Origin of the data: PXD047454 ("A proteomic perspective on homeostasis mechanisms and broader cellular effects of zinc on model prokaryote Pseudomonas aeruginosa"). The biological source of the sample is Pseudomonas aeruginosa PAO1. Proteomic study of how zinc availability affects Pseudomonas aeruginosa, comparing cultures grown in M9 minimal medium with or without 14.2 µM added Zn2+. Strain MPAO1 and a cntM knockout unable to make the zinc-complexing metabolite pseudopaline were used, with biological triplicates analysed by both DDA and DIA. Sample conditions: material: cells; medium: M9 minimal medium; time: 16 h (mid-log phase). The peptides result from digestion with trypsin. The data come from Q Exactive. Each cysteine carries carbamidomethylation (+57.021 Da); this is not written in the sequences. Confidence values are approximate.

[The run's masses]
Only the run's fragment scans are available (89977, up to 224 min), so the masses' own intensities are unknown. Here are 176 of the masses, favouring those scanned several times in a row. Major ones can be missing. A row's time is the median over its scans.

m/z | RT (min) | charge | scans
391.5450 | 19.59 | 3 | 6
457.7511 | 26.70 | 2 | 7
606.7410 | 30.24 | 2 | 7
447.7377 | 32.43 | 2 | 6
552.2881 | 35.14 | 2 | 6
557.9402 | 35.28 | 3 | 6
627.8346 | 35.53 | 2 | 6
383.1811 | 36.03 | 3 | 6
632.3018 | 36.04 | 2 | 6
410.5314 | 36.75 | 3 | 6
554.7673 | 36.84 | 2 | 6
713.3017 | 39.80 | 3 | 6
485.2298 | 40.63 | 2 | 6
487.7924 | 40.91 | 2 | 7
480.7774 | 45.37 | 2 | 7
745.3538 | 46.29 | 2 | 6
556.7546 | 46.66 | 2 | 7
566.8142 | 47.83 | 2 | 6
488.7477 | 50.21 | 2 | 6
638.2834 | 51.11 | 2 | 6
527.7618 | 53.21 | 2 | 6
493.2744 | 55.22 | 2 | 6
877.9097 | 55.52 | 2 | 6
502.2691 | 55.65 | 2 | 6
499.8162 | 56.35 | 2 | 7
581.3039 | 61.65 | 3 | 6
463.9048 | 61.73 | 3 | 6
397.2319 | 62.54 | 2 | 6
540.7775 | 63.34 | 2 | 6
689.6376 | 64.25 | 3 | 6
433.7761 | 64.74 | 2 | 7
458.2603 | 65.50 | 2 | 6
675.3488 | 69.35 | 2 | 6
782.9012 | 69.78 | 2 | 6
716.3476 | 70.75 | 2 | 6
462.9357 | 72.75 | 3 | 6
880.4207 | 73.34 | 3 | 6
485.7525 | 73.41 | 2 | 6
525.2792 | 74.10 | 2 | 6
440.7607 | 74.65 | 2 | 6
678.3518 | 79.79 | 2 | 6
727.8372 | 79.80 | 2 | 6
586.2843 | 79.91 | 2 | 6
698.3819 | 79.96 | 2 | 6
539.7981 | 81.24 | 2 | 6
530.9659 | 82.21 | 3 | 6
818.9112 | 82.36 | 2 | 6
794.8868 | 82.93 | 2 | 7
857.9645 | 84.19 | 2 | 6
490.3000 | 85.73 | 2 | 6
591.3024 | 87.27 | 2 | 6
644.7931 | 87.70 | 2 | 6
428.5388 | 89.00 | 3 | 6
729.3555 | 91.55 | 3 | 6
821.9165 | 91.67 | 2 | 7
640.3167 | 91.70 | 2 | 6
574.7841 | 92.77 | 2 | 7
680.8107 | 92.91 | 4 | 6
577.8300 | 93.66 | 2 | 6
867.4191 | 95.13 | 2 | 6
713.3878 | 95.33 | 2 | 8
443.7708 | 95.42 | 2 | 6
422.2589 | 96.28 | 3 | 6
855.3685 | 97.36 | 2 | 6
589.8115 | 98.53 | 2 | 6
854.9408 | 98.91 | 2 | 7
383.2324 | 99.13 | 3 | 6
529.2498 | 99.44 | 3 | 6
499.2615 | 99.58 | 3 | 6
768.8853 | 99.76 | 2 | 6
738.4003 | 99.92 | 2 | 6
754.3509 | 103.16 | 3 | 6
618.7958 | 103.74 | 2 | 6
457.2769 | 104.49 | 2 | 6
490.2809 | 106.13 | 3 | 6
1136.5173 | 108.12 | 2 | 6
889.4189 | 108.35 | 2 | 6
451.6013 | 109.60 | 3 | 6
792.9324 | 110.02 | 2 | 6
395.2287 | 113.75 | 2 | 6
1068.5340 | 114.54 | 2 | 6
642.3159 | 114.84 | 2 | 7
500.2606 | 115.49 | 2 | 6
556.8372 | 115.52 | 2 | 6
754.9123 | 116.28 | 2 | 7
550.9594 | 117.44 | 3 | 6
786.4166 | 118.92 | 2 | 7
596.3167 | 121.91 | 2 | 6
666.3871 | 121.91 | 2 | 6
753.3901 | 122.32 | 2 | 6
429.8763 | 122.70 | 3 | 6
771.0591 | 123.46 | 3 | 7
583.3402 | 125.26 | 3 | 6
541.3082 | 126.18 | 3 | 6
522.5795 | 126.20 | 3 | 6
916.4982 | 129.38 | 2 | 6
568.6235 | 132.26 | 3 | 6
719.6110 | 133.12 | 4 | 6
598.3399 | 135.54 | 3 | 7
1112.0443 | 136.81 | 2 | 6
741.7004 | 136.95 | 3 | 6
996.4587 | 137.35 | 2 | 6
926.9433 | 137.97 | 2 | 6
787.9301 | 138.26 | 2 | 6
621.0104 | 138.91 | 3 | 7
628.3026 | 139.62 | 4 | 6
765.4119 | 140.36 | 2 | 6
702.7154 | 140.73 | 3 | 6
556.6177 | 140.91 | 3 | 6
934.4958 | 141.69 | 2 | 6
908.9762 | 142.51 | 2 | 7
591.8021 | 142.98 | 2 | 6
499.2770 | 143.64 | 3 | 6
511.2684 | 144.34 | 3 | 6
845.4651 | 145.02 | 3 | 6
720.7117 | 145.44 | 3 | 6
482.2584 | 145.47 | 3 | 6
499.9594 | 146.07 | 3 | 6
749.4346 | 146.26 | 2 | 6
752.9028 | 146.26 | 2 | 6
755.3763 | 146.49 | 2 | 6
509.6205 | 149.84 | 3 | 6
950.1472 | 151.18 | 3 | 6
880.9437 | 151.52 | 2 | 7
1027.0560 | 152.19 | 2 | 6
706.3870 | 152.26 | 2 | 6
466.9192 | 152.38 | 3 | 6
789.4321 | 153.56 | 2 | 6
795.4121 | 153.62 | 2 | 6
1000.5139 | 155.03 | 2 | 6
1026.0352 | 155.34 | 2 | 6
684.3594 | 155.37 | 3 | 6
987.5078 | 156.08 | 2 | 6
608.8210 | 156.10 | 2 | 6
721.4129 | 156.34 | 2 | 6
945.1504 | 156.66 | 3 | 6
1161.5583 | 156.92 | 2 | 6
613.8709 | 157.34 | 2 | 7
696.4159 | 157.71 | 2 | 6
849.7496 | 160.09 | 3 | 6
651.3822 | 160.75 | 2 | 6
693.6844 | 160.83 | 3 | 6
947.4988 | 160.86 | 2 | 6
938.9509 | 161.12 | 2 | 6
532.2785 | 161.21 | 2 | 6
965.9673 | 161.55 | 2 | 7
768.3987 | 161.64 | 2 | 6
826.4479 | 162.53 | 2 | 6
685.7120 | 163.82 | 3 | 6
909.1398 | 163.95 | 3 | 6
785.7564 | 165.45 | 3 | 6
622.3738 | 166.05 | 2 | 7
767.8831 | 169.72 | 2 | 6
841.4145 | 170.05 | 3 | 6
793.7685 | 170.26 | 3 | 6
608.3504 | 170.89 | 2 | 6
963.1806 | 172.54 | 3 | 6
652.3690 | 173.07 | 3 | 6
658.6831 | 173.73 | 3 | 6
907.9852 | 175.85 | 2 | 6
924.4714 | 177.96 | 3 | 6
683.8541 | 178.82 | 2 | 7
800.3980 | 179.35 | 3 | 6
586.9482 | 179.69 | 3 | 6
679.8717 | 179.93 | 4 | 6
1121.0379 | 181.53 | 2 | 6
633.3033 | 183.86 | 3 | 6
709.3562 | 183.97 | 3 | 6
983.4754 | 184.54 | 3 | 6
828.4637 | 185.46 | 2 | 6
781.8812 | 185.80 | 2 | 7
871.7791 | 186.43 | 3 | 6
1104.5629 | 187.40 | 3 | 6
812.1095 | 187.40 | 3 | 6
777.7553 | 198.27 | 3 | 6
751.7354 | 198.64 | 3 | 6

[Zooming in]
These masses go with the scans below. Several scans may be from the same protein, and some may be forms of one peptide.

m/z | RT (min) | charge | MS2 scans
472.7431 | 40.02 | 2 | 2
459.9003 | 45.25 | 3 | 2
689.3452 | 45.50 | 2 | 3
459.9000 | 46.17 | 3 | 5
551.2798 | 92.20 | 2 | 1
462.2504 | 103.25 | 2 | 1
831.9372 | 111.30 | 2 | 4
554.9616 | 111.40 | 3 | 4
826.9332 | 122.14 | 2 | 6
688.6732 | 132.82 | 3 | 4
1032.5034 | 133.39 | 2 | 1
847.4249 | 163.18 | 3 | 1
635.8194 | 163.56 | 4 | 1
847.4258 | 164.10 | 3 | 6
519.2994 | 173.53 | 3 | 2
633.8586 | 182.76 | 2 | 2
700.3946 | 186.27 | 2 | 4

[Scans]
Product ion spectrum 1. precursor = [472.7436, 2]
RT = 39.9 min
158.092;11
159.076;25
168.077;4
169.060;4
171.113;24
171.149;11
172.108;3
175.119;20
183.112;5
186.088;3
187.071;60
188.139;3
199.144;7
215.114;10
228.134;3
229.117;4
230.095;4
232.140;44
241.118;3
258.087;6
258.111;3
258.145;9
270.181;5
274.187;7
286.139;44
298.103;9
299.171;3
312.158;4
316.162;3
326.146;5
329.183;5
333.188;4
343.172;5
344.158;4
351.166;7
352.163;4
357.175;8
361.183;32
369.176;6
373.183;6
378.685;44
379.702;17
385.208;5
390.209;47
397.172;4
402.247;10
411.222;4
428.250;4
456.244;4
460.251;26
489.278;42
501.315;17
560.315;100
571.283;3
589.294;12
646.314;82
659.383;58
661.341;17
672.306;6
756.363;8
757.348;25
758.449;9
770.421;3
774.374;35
Likeliest peptide: GIQGEVEGR (prob. 0.99)
From: P-type Cu(2+) transporter (PA3920, Q9HX93)
Fragment matches: [(175.12, "y1 +R"), (232.14, "y2 +G"), (361.18, "y3 +E"), (460.25, "y4 +V"), (589.29, "y5 +E"), (646.31, "y6 +G"), (774.37, "y7 +Q"), (171.11, "b2 +GI"), (299.17, "b3 +Q"), (158.09, "y1-NH3"), (215.11, "y2-NH3"), (343.17, "y3-H2O"), (344.16, "y3-NH3"), (571.28, "y5-H2O"), (756.36, "y7-H2O"), (757.35, "y7-NH3"), (378.69, "y7-H2O++")]
Apparently also in the isolation window: GEVVAVGTGR (2+), giving b2 187.07, b3 286.14, y3 333.19, b4 385.21, y4 390.21, b5 456.24, y5 489.28, y6 560.32, y7 659.38, y8 758.45

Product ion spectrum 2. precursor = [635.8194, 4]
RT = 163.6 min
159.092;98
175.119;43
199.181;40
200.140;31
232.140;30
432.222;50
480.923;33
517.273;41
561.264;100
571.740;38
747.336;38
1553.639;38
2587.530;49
Likeliest peptide: LLDEQELKPGALASAAADWEAEGR (prob. 0.60)
From: P-type Cu(2+) transporter (PA3920, Q9HX93), if the peptide is right
Fragment matches: [(175.12, "y1 +R"), (232.14, "y2 +G"), (432.22, "y4 +AE"), (561.26, "y5 +E"), (747.34, "y6 +W"), (199.18, "a2"), (159.09, "W immonium")]

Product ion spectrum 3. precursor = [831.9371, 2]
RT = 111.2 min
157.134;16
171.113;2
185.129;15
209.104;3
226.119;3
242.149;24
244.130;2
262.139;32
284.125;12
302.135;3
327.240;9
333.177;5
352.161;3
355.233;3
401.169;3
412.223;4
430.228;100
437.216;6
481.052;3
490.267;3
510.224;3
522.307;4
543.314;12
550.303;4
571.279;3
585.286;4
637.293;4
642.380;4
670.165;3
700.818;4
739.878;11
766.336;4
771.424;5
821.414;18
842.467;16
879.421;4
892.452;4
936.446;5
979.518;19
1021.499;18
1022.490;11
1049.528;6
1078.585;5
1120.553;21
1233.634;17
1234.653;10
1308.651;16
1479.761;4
Likeliest peptide: ALGIDDVHAEVLPADK (prob. 0.99)
From: P-type Cu(2+) transporter (PA3920, Q9HX93)
Fragment matches: [(262.14, "y2 +DK"), (333.18, "y3 +A"), (430.23, "y4 +P"), (543.31, "y5 +L"), (642.38, "y6 +V"), (771.42, "y7 +E"), (842.47, "y8 +A"), (979.52, "y9 +H"), (490.27, "y9++"), (1078.59, "y10 +V"), (1308.65, "y12 +DD"), (739.88, "y14++ +GI"), (185.13, "b2 +AL"), (242.15, "b3 +G"), (355.23, "b4 +I"), (585.29, "b6 +DD"), (821.41, "b8 +VH"), (892.45, "b9 +A"), (1021.50, "b10 +E"), (1120.55, "b11 +V"), (1233.63, "b12 +L"), (244.13, "y2-H2O"), (412.22, "y4-H2O"), (157.13, "a2"), (327.24, "a4"), (171.11, "LG internal"), (209.10, "HA internal"), (284.13, "PAD internal"), (352.16, "DVH internal"), (401.17, "GIDD internal"), (437.22, "VHAE internal")]

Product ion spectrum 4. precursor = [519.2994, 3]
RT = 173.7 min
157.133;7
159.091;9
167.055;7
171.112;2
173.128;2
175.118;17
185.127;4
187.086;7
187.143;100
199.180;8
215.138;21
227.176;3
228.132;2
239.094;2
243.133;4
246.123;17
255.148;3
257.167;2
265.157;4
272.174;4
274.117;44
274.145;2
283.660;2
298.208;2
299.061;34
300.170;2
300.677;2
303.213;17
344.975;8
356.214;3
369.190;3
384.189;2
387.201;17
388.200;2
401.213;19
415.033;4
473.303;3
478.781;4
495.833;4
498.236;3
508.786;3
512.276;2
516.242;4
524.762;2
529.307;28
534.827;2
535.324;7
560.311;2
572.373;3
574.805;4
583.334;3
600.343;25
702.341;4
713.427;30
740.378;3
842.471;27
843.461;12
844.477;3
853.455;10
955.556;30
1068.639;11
Likeliest peptide: TLSWLLELAPEKR (prob. 0.99)
From: P-type Cu(2+) transporter (PA3920, Q9HX93)
Fragment matches: [(175.12, "y1 +R"), (303.21, "y2 +K"), (529.31, "y4 +PE"), (265.16, "y4++"), (600.34, "y5 +A"), (300.68, "y5++"), (713.43, "y6 +L"), (842.47, "y7 +E"), (955.56, "y8 +L"), (1068.64, "y9 +L"), (534.83, "y9++"), (215.14, "b2 +TL"), (843.46, "b7"), (512.28, "y4-NH3"), (187.14, "a2"), (157.13, "LA-CO internal"), (185.13, "LA internal"), (199.18, "LL-CO internal"), (227.18, "LL internal"), (243.13, "LE internal"), (246.12, "SW-CO internal"), (272.17, "WL-CO internal"), (274.12, "SW internal"), (300.17, "WL internal"), (356.21, "LLE internal"), (369.19, "LSW-H2O internal"), (387.20, "LSW internal"), (159.09, "W immonium")]

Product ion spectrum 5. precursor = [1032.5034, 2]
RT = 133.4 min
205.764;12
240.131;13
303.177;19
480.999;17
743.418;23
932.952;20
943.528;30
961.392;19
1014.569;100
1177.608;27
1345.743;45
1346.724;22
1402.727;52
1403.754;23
Likeliest peptide: SLSSGDDGPAYASLAQQIGAR (prob. 0.90)
From: Probable transcriptional regulator (PA0225, Q9I6R3)
Fragment matches: [(303.18, "y3 +GAR"), (743.42, "y7"), (943.53, "y9 +SL"), (1014.57, "y10 +A"), (1345.74, "y13 +PAY"), (1402.73, "y14 +G")]

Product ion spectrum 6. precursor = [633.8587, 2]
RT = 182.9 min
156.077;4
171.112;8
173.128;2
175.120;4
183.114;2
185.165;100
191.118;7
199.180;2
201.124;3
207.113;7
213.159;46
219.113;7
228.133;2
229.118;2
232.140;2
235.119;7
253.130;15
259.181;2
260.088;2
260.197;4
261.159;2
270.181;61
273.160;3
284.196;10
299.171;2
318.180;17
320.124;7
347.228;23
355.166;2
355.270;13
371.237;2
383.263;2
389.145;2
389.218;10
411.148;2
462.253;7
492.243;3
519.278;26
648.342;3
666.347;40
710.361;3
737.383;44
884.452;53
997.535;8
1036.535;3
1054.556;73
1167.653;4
Likeliest peptide: VLGLFAFGDSLK (prob. 0.99)
From: P-type Cu(2+) transporter (PA3920, Q9HX93)
Fragment matches: [(260.20, "y2 +LK"), (347.23, "y3 +S"), (462.25, "y4 +D"), (519.28, "y5 +G"), (666.35, "y6 +F"), (737.38, "y7 +A"), (884.45, "y8 +F"), (997.54, "y9 +L"), (1054.56, "y10 +G"), (1167.65, "y11 +L"), (213.16, "b2 +VL"), (270.18, "b3 +G"), (383.26, "b4 +L"), (648.34, "y6-H2O"), (1036.54, "y10-H2O"), (185.17, "a2"), (355.27, "a4"), (171.11, "LG internal"), (173.13, "SL-CO internal"), (183.11, "SL-H2O internal"), (191.12, "FA-CO internal"), (201.12, "SL internal"), (219.11, "FA internal"), (260.09, "GDS internal"), (261.16, "LF internal"), (284.20, "LGL internal"), (318.18, "GLF internal"), (320.12, "FGD internal"), (389.22, "GLFA internal")]

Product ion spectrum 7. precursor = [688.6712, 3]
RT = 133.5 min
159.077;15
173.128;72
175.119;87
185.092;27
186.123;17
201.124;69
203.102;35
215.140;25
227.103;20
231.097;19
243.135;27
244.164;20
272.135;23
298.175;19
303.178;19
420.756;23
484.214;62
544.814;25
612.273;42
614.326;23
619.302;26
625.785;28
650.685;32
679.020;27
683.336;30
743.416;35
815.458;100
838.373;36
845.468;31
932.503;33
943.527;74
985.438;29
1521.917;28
The same neutral mass as scan 5, in a different charge state and at about the same time. Recurring here: scan 5's y3, y7 and y9.
Likeliest peptide: SLSSGDDGPAYASLAQQIGAR (prob. 0.90)
From: Probable transcriptional regulator (PA0225, Q9I6R3)
Fragment matches: [(175.12, "y1 +R"), (303.18, "y3 +GA"), (743.42, "y7"), (943.53, "y9 +SL"), (201.12, "b2 +SL"), (173.13, "a2")]

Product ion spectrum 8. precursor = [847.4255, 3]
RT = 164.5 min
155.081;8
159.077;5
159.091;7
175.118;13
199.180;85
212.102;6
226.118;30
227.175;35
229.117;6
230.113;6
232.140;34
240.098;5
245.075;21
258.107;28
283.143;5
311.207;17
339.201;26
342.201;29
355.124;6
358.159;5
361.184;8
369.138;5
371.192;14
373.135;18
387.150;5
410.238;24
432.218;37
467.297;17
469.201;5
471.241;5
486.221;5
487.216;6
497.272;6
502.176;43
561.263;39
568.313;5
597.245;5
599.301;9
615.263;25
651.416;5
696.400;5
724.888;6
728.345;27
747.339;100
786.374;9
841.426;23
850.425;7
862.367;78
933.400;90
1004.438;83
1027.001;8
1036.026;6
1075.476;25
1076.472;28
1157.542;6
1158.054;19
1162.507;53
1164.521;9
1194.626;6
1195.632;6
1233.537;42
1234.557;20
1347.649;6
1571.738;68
Likeliest peptide: LLDEQELKPGALASAAADWEAEGR (prob. 0.99)
From: P-type Cu(2+) transporter (PA3920, Q9HX93)
Fragment matches: [(175.12, "y1 +R"), (232.14, "y2 +G"), (361.18, "y3 +E"), (432.22, "y4 +A"), (561.26, "y5 +E"), (747.34, "y6 +W"), (862.37, "y7 +D"), (933.40, "y8 +A"), (1004.44, "y9 +A"), (1075.48, "y10 +A"), (1162.51, "y11 +S"), (1233.54, "y12 +A"), (1571.74, "y16"), (786.37, "y16++"), (850.43, "y17++ +K"), (1157.54, "y22++"), (227.18, "b2 +LL"), (342.20, "b3 +D"), (471.24, "b4 +E"), (599.30, "b5 +Q"), (728.35, "b6 +E"), (841.43, "b7 +L"), (1194.63, "b11"), (1027.00, "y20-NH3++"), (724.89, "b14-NH3++"), (199.18, "a2"), (155.08, "PG internal"), (159.08, "AS internal"), (212.10, "ASA-H2O internal"), (226.12, "PGA internal"), (229.12, "LD internal"), (230.11, "ASA internal"), (240.10, "EQ-H2O internal"), (245.08, "DE internal"), (258.11, "EQ internal"), (339.20, "PGAL internal"), (355.12, "DEQ-H2O internal"), (358.16, "LDE internal"), (369.14, "EQE-H2O internal"), (371.19, "QEL internal"), (373.14, "DEQ internal"), (387.15, "EQE internal"), (410.24, "PGALA internal"), (486.22, "LDEQ internal"), (497.27, "PGALAS internal"), (502.18, "DEQE internal"), (159.09, "W immonium"), (1076.47, "y10 M+1"), (1195.63, "b11 M+1")]

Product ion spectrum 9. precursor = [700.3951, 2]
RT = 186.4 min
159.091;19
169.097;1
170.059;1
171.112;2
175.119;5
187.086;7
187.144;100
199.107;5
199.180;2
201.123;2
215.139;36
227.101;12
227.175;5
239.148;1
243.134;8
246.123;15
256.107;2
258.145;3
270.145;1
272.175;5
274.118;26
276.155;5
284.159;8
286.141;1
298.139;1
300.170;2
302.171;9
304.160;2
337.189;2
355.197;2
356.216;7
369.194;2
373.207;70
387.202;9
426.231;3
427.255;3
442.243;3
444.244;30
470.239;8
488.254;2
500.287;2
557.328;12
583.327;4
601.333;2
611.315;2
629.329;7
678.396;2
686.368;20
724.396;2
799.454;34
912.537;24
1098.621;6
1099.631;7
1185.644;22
Against scan 4, the neutral mass is about 156.10 Da lighter. The peaks in common include scan 4's b2. Moved by the same mass: that scan's y4 to 373.21 (y3 here), y5 to 444.24 (y4 here), y6 to 557.33 (y5 here), y7 to 686.37 (y6 here), y8 to 799.45 (y7 here).
Likeliest peptide: TLSWLLELAPEK (prob. 0.99)
From: P-type Cu(2+) transporter (PA3920, Q9HX93)
Fragment matches: [(276.16, "y2 +EK"), (373.21, "y3 +P"), (444.24, "y4 +A"), (557.33, "y5 +L"), (686.37, "y6 +E"), (799.45, "y7 +L"), (912.54, "y8 +L"), (1098.62, "y9 +W"), (1185.64, "y10 +S"), (215.14, "b2 +TL"), (302.17, "b3 +S"), (488.25, "b4 +W"), (601.33, "b5 +L"), (258.15, "y2-H2O"), (355.20, "y3-H2O"), (426.23, "y4-H2O"), (284.16, "b3-H2O"), (470.24, "b4-H2O"), (583.33, "b5-H2O"), (187.14, "a2"), (169.10, "AP internal"), (199.11, "PE-CO internal"), (199.18, "LL-CO internal"), (201.12, "LS internal"), (227.10, "PE internal"), (227.18, "LL internal"), (243.13, "LE internal"), (246.12, "SW-CO internal"), (256.11, "SW-H2O internal"), (272.18, "WL-CO internal"), (274.12, "SW internal"), (298.14, "APE internal"), (300.17, "WL internal"), (356.22, "LLE internal"), (369.19, "LSW-H2O internal"), (387.20, "LSW internal"), (427.26, "LELA internal"), (500.29, "LSWL internal"), (159.09, "W immonium"), (1099.63, "y9 M+1")]

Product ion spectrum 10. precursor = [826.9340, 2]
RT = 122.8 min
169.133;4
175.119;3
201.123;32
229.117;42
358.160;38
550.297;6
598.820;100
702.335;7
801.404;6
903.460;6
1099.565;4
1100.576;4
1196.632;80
Likeliest peptide: DLEVPPVNASQALSGR (prob. 0.90)
From: P-type Cu(2+) transporter (PA3920, Q9HX93)
Fragment matches: [(175.12, "y1 +R"), (903.46, "y9"), (550.30, "y11++ +PV"), (1196.63, "y12 +P"), (598.82, "y12++"), (229.12, "b2 +DL"), (358.16, "b3 +E"), (201.12, "a2")]

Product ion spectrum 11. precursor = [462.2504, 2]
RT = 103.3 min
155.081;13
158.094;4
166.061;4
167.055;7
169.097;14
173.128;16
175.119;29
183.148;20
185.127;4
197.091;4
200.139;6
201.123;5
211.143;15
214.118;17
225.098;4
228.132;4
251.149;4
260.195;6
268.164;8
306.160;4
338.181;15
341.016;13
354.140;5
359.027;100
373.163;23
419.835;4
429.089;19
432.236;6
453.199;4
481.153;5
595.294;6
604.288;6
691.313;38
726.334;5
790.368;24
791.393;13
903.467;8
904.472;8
Likeliest peptide: unidentified

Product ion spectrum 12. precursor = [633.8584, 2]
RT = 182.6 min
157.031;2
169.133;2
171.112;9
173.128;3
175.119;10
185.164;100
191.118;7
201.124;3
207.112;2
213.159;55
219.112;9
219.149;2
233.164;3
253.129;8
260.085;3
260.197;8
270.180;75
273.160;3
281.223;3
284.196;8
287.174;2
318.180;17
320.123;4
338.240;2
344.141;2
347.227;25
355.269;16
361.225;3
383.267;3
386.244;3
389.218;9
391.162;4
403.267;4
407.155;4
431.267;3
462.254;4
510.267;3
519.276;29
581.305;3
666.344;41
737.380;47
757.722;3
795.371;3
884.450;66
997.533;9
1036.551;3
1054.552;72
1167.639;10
The same precursor as scan 6 and at about the same time. The peaks in common include scan 6's y4, y5, y6, y7, y8, y9, y10 and y11.
Likeliest peptide: VLGLFAFGDSLK (prob. 0.99)
From: P-type Cu(2+) transporter (PA3920, Q9HX93)
Fragment matches: [(260.20, "y2 +LK"), (347.23, "y3 +S"), (462.25, "y4 +D"), (519.28, "y5 +G"), (666.34, "y6 +F"), (737.38, "y7 +A"), (884.45, "y8 +F"), (997.53, "y9 +L"), (1054.55, "y10 +G"), (1167.64, "y11 +L"), (213.16, "b2 +VL"), (270.18, "b3 +G"), (383.27, "b4 +L"), (1036.55, "y10-H2O"), (185.16, "a2"), (355.27, "a4"), (171.11, "LG internal"), (173.13, "SL-CO internal"), (191.12, "FA-CO internal"), (201.12, "SL internal"), (219.11, "FA internal"), (260.09, "GDS internal"), (284.20, "LGL internal"), (318.18, "GLF internal"), (320.12, "FGD internal"), (389.22, "GLFA internal"), (391.16, "AFGD internal"), (407.16, "FGDS internal"), (431.27, "LGLF internal")]

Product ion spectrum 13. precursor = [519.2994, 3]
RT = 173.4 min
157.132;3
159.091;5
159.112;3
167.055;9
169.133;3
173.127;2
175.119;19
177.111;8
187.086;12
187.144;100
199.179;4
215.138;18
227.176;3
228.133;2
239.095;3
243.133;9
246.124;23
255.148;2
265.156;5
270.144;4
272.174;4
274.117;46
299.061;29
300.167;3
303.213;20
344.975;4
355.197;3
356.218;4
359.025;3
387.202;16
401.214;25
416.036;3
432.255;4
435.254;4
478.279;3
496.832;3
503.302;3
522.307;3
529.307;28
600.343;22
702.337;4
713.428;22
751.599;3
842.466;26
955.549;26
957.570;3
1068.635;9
Same precursor as scan 4 and at about the same time. The peaks in common include scan 4's y2, y4, y4++, y5, y6, y7, y8 and y9.
Likeliest peptide: TLSWLLELAPEKR (prob. 0.99)
From: P-type Cu(2+) transporter (PA3920, Q9HX93)
Fragment matches: [(175.12, "y1 +R"), (303.21, "y2 +K"), (432.26, "y3 +E"), (529.31, "y4 +P"), (265.16, "y4++"), (600.34, "y5 +A"), (713.43, "y6 +L"), (842.47, "y7 +E"), (955.55, "y8 +L"), (478.28, "y8++"), (1068.64, "y9 +L"), (215.14, "b2 +TL"), (187.14, "a2"), (199.18, "LL-CO internal"), (227.18, "LL internal"), (243.13, "LE internal"), (246.12, "SW-CO internal"), (272.17, "WL-CO internal"), (274.12, "SW internal"), (300.17, "WL internal"), (355.20, "PEK internal"), (356.22, "LLE internal"), (387.20, "LSW internal"), (159.09, "W immonium")]

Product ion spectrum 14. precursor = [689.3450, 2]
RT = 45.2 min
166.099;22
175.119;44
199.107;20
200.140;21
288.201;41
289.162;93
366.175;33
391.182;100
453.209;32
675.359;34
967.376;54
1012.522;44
Likeliest peptide: DIHSHLITGDNR (prob. 0.90)
From: P-type Cu(2+) transporter (PA3920, Q9HX93)
Fragment matches: [(175.12, "y1 +R"), (289.16, "y2 +N"), (1012.52, "y9"), (366.18, "b3 +DIH"), (453.21, "b4 +S")]

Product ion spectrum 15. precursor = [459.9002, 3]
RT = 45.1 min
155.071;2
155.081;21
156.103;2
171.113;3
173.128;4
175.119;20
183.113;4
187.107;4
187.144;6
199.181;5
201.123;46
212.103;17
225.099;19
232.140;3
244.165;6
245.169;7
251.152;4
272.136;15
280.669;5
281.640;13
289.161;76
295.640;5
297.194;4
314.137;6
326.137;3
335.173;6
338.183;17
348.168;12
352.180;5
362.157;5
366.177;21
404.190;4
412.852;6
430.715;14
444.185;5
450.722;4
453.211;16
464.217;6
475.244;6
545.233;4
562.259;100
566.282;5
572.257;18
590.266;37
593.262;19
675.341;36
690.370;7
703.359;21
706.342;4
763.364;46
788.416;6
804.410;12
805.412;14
The same neutral mass as scan 14, in a different charge state and at about the same time. Shared peaks include scan 14's b3, b4, y1 and y2.
Likeliest peptide: DIHSHLITGDNR (prob. 0.99)
From: P-type Cu(2+) transporter (PA3920, Q9HX93)
Fragment matches: [(175.12, "y1 +R"), (289.16, "y2 +N"), (404.19, "y3 +D"), (562.26, "y5 +TG"), (675.34, "y6 +I"), (788.42, "y7 +L"), (366.18, "b3 +DIH"), (453.21, "b4 +S"), (590.27, "b5 +H"), (295.64, "b5++"), (703.36, "b6 +L"), (352.18, "b6++"), (272.14, "y2-NH3"), (444.19, "y4-NH3"), (545.23, "y5-NH3"), (566.28, "y10-H2O++"), (348.17, "b3-H2O"), (572.26, "b5-H2O"), (201.12, "a2"), (338.18, "a3"), (225.10, "HS internal"), (251.15, "IH internal"), (362.16, "HSH internal"), (475.24, "IHSH internal")]
Apparently also in the isolation window: GPGLEEGMK (2+), giving b2 155.08, b3 212.10, y3 335.17, y4 464.22, y5 593.26, y6 706.34, y7 763.36

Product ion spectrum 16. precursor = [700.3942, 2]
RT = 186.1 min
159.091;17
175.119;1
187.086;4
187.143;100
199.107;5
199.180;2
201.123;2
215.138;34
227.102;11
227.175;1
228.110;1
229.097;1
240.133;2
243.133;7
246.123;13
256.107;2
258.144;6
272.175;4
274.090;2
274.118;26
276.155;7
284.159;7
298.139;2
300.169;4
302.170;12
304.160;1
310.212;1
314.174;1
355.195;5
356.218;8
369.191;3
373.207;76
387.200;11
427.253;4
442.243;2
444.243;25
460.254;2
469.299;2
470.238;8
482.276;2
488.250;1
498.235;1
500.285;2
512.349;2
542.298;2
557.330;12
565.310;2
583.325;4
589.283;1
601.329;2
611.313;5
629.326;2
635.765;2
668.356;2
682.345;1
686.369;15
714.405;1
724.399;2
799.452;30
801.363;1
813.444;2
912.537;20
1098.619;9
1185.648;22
Same precursor as scan 9 and at about the same time. The peaks in common include that scan's y3, y4, y5, y6, y7, y8, y9 and y10.
Likeliest peptide: TLSWLLELAPEK (prob. 0.99)
From: P-type Cu(2+) transporter (PA3920, Q9HX93)
Fragment matches: [(276.16, "y2 +EK"), (373.21, "y3 +P"), (444.24, "y4 +A"), (557.33, "y5 +L"), (686.37, "y6 +E"), (799.45, "y7 +L"), (912.54, "y8 +L"), (1098.62, "y9 +W"), (1185.65, "y10 +S"), (215.14, "b2 +TL"), (302.17, "b3 +S"), (488.25, "b4 +W"), (601.33, "b5 +L"), (258.14, "y2-H2O"), (355.20, "y3-H2O"), (668.36, "y6-H2O"), (284.16, "b3-H2O"), (470.24, "b4-H2O"), (583.33, "b5-H2O"), (187.14, "a2"), (460.25, "a4"), (199.11, "PE-CO internal"), (199.18, "LL-CO internal"), (201.12, "LS internal"), (227.10, "PE internal"), (227.18, "LL internal"), (243.13, "LE internal"), (246.12, "SW-CO internal"), (256.11, "SW-H2O internal"), (272.18, "WL-CO internal"), (274.12, "SW internal"), (298.14, "APE internal"), (300.17, "WL internal"), (356.22, "LLE internal"), (369.19, "LSW-H2O internal"), (387.20, "LSW internal"), (427.25, "LELA internal"), (469.30, "LLEL internal"), (500.29, "LSWL internal"), (542.30, "WLLE internal"), (159.09, "W immonium")]

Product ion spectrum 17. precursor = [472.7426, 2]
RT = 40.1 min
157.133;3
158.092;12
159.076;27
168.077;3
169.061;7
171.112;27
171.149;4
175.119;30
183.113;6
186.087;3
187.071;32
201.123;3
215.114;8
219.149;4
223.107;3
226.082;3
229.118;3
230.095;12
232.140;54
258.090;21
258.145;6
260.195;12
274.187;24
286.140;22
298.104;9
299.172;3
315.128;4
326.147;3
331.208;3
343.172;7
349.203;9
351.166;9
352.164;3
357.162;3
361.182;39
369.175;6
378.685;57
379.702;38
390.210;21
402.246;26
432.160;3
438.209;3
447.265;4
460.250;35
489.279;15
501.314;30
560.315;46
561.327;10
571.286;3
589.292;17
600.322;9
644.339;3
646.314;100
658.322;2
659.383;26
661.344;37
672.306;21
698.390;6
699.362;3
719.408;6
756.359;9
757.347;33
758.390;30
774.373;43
Same precursor as scan 1 and at about the same time. The peaks in common include scan 1's b3, y1, y2, y3, y4, y5, y6 and y7.
Likeliest peptide: GIQGEVEGR (prob. 0.99)
From: P-type Cu(2+) transporter (PA3920, Q9HX93)
Fragment matches: [(175.12, "y1 +R"), (232.14, "y2 +G"), (361.18, "y3 +E"), (460.25, "y4 +V"), (589.29, "y5 +E"), (646.31, "y6 +G"), (774.37, "y7 +Q"), (171.11, "b2 +GI"), (299.17, "b3 +Q"), (158.09, "y1-NH3"), (215.11, "y2-NH3"), (343.17, "y3-H2O"), (571.29, "y5-H2O"), (756.36, "y7-H2O"), (757.35, "y7-NH3"), (378.69, "y7-H2O++"), (186.09, "QG internal"), (201.12, "EV-CO internal"), (229.12, "EV internal"), (315.13, "QGE internal")]
Apparently also in the isolation window: GEVVAVGTGR (2+), giving b2 187.07, b3 286.14, y4 390.21, y5 489.28, y6 560.32, y7 659.38

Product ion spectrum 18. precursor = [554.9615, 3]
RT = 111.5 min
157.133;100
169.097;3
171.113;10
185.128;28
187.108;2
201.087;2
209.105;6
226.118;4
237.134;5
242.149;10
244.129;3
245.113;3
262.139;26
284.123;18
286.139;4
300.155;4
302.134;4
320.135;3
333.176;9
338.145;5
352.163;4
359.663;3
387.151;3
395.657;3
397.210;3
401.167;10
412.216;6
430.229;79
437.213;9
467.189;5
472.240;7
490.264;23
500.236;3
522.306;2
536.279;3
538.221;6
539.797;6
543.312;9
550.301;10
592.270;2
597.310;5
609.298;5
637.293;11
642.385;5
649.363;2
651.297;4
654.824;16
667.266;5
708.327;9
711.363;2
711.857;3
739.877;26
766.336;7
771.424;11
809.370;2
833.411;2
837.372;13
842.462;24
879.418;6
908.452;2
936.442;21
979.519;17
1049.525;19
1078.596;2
Same neutral mass as scan 3, at another charge and at about the same time. Recurring here: scan 3's y5, y6, y7, y8, y9, y9++, y10 and y14++.
Likeliest peptide: ALGIDDVHAEVLPADK (prob. 0.99)
From: P-type Cu(2+) transporter (PA3920, Q9HX93)
Fragment matches: [(262.14, "y2 +DK"), (333.18, "y3 +A"), (430.23, "y4 +P"), (543.31, "y5 +L"), (642.39, "y6 +V"), (771.42, "y7 +E"), (842.46, "y8 +A"), (979.52, "y9 +H"), (490.26, "y9++"), (1078.60, "y10 +V"), (539.80, "y10++"), (597.31, "y11++ +D"), (654.82, "y12++ +D"), (711.36, "y13++ +I"), (739.88, "y14++ +G"), (185.13, "b2 +AL"), (242.15, "b3 +G"), (244.13, "y2-H2O"), (245.11, "y2-NH3"), (412.22, "y4-H2O"), (157.13, "a2"), (169.10, "PA internal"), (171.11, "LG internal"), (201.09, "AE internal"), (209.11, "HA internal"), (237.13, "VH internal"), (284.12, "PAD internal"), (286.14, "GID internal"), (300.16, "AEV internal"), (320.14, "HAE-H2O internal"), (338.15, "HAE internal"), (352.16, "DVH internal"), (397.21, "LPAD internal"), (401.17, "GIDD internal"), (437.21, "VHAE internal"), (467.19, "DDVH internal")]

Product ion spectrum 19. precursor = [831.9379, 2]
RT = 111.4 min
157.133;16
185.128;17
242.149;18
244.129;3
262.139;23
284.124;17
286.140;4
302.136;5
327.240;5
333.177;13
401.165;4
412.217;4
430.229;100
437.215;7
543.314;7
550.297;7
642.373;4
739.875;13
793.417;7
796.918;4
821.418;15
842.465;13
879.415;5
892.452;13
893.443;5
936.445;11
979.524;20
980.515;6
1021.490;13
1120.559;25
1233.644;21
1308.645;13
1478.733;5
Same neutral mass as scan 18, at another charge and at about the same time. Shared peaks include scan 18's y2, y3, y4, y5, y6, y8, y9 and y14++.
Likeliest peptide: ALGIDDVHAEVLPADK (prob. 0.99)
From: P-type Cu(2+) transporter (PA3920, Q9HX93)
Fragment matches: [(262.14, "y2 +DK"), (333.18, "y3 +A"), (430.23, "y4 +P"), (543.31, "y5 +L"), (642.37, "y6 +V"), (842.47, "y8 +AE"), (979.52, "y9 +H"), (1308.65, "y12 +DDV"), (1478.73, "y14 +GI"), (739.88, "y14++"), (185.13, "b2 +AL"), (242.15, "b3 +G"), (821.42, "b8"), (892.45, "b9 +A"), (1021.49, "b10 +E"), (1120.56, "b11 +V"), (1233.64, "b12 +L"), (244.13, "y2-H2O"), (412.22, "y4-H2O"), (157.13, "a2"), (793.42, "a8"), (284.12, "PAD internal"), (286.14, "GID internal"), (401.17, "GIDD internal"), (437.22, "VHAE internal")]

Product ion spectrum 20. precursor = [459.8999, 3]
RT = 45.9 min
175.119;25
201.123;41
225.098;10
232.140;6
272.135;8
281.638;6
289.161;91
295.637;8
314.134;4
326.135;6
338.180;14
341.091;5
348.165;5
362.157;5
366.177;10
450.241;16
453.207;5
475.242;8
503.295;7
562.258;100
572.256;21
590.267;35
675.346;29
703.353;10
Same precursor as scan 15. The peaks in common include scan 15's b4, b5, b5++, b6, y1, y2, y5 and y6.
Likeliest peptide: DIHSHLITGDNR (prob. 0.99)
From: P-type Cu(2+) transporter (PA3920, Q9HX93)
Fragment matches: [(175.12, "y1 +R"), (289.16, "y2 +N"), (562.26, "y5 +TGD"), (675.35, "y6 +I"), (338.18, "y6++"), (366.18, "b3 +DIH"), (453.21, "b4 +S"), (590.27, "b5 +H"), (295.64, "b5++"), (703.35, "b6 +L"), (272.14, "y2-NH3"), (348.17, "b3-H2O"), (572.26, "b5-H2O"), (450.24, "b8-H2O++"), (201.12, "a2"), (225.10, "HS internal"), (362.16, "HSH internal"), (475.24, "IHSH internal")]

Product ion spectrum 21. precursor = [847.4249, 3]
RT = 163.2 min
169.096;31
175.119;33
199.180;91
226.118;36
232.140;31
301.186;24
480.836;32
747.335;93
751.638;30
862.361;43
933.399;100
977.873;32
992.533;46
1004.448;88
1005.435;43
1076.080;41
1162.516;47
Same precursor as scan 8. Recurring here: scan 8's y1, y2, y6, y7, y8, y9 and y11.
Likeliest peptide: LLDEQELKPGALASAAADWEAEGR (prob. 0.90)
From: P-type Cu(2+) transporter (PA3920, Q9HX93)
Fragment matches: [(175.12, "y1 +R"), (232.14, "y2 +G"), (747.34, "y6"), (862.36, "y7 +D"), (933.40, "y8 +A"), (1004.45, "y9 +A"), (1162.52, "y11 +SA"), (199.18, "a2"), (226.12, "PGA internal")]

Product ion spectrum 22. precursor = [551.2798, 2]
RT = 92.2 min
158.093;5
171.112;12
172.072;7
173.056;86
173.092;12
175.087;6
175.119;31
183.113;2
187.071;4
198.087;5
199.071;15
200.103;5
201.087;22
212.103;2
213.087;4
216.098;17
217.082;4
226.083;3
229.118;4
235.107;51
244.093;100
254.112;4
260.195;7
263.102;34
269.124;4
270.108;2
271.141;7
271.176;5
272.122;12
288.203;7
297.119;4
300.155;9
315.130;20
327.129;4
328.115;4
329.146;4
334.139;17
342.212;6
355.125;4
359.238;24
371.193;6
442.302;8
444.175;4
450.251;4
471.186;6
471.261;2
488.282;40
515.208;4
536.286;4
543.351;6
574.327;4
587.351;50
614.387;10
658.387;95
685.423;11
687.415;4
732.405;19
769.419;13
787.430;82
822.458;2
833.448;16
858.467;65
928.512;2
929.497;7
Likeliest peptide: DGAAEAVEALR (prob. 0.99)
From: P-type Cu(2+) transporter (PA3920, Q9HX93)
Fragment matches: [(175.12, "y1 +R"), (288.20, "y2 +L"), (359.24, "y3 +A"), (488.28, "y4 +E"), (587.35, "y5 +V"), (658.39, "y6 +A"), (787.43, "y7 +E"), (858.47, "y8 +A"), (929.50, "y9 +A"), (173.06, "b2 +DG"), (244.09, "b3 +A"), (315.13, "b4 +A"), (444.18, "b5 +E"), (515.21, "b6 +A"), (158.09, "y1-NH3"), (271.18, "y2-NH3"), (342.21, "y3-NH3"), (769.42, "y7-H2O"), (226.08, "b3-H2O"), (297.12, "b4-H2O"), (216.10, "a3"), (171.11, "AV internal"), (173.09, "AE-CO internal"), (200.10, "GAA internal"), (201.09, "AE internal"), (229.12, "VE internal"), (254.11, "AAE-H2O internal"), (272.12, "AAE internal"), (300.16, "EAV internal"), (329.15, "GAAE internal"), (371.19, "AEAV internal")]

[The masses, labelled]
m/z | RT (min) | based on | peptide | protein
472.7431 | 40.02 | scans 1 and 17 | GIQGEVEGR | P-type Cu(2+) transporter (Q9HX93)
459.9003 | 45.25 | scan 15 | DIHSHLITGDNR | P-type Cu(2+) transporter (Q9HX93)
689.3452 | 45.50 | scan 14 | DIHSHLITGDNR | P-type Cu(2+) transporter (Q9HX93)
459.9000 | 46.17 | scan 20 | DIHSHLITGDNR | P-type Cu(2+) transporter (Q9HX93)
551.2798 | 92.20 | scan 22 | DGAAEAVEALR | P-type Cu(2+) transporter (Q9HX93)
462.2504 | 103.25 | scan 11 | no label | -
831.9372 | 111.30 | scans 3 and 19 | ALGIDDVHAEVLPADK | P-type Cu(2+) transporter (Q9HX93)
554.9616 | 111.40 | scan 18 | ALGIDDVHAEVLPADK | P-type Cu(2+) transporter (Q9HX93)
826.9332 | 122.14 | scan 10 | DLEVPPVNASQALSGR | P-type Cu(2+) transporter (Q9HX93)
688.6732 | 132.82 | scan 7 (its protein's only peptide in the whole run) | SLSSGDDGPAYASLAQQIGAR | Probable transcriptional regulator (Q9I6R3) (rests on one peptide)
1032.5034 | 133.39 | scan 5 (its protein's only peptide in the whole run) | SLSSGDDGPAYASLAQQIGAR | Probable transcriptional regulator (Q9I6R3) (rests on one peptide)
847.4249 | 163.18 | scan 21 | LLDEQELKPGALASAAADWEAEGR | P-type Cu(2+) transporter (Q9HX93)
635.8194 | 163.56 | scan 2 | LLDEQELKPGALASAAADWEAEGR (uncertain) | P-type Cu(2+) transporter (Q9HX93), if the peptide is right
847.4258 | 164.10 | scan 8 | LLDEQELKPGALASAAADWEAEGR | P-type Cu(2+) transporter (Q9HX93)
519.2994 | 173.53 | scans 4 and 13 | TLSWLLELAPEKR | P-type Cu(2+) transporter (Q9HX93)
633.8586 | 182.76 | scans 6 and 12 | VLGLFAFGDSLK | P-type Cu(2+) transporter (Q9HX93)
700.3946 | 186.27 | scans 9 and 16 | TLSWLLELAPEK | P-type Cu(2+) transporter (Q9HX93)

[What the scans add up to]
- Scans 1, 3, 4, 6, 8, 9, 10, 12, 13, 14, 15, 16, 17, 18, 19, 20, 21 and 22: 9 peptides of P-type Cu(2+) transporter (PA3920, Q9HX93). These scans cover residues 538-562, 571-630, 633-644 and 653-668 of its 792 residues. Scan 2 may belong here too.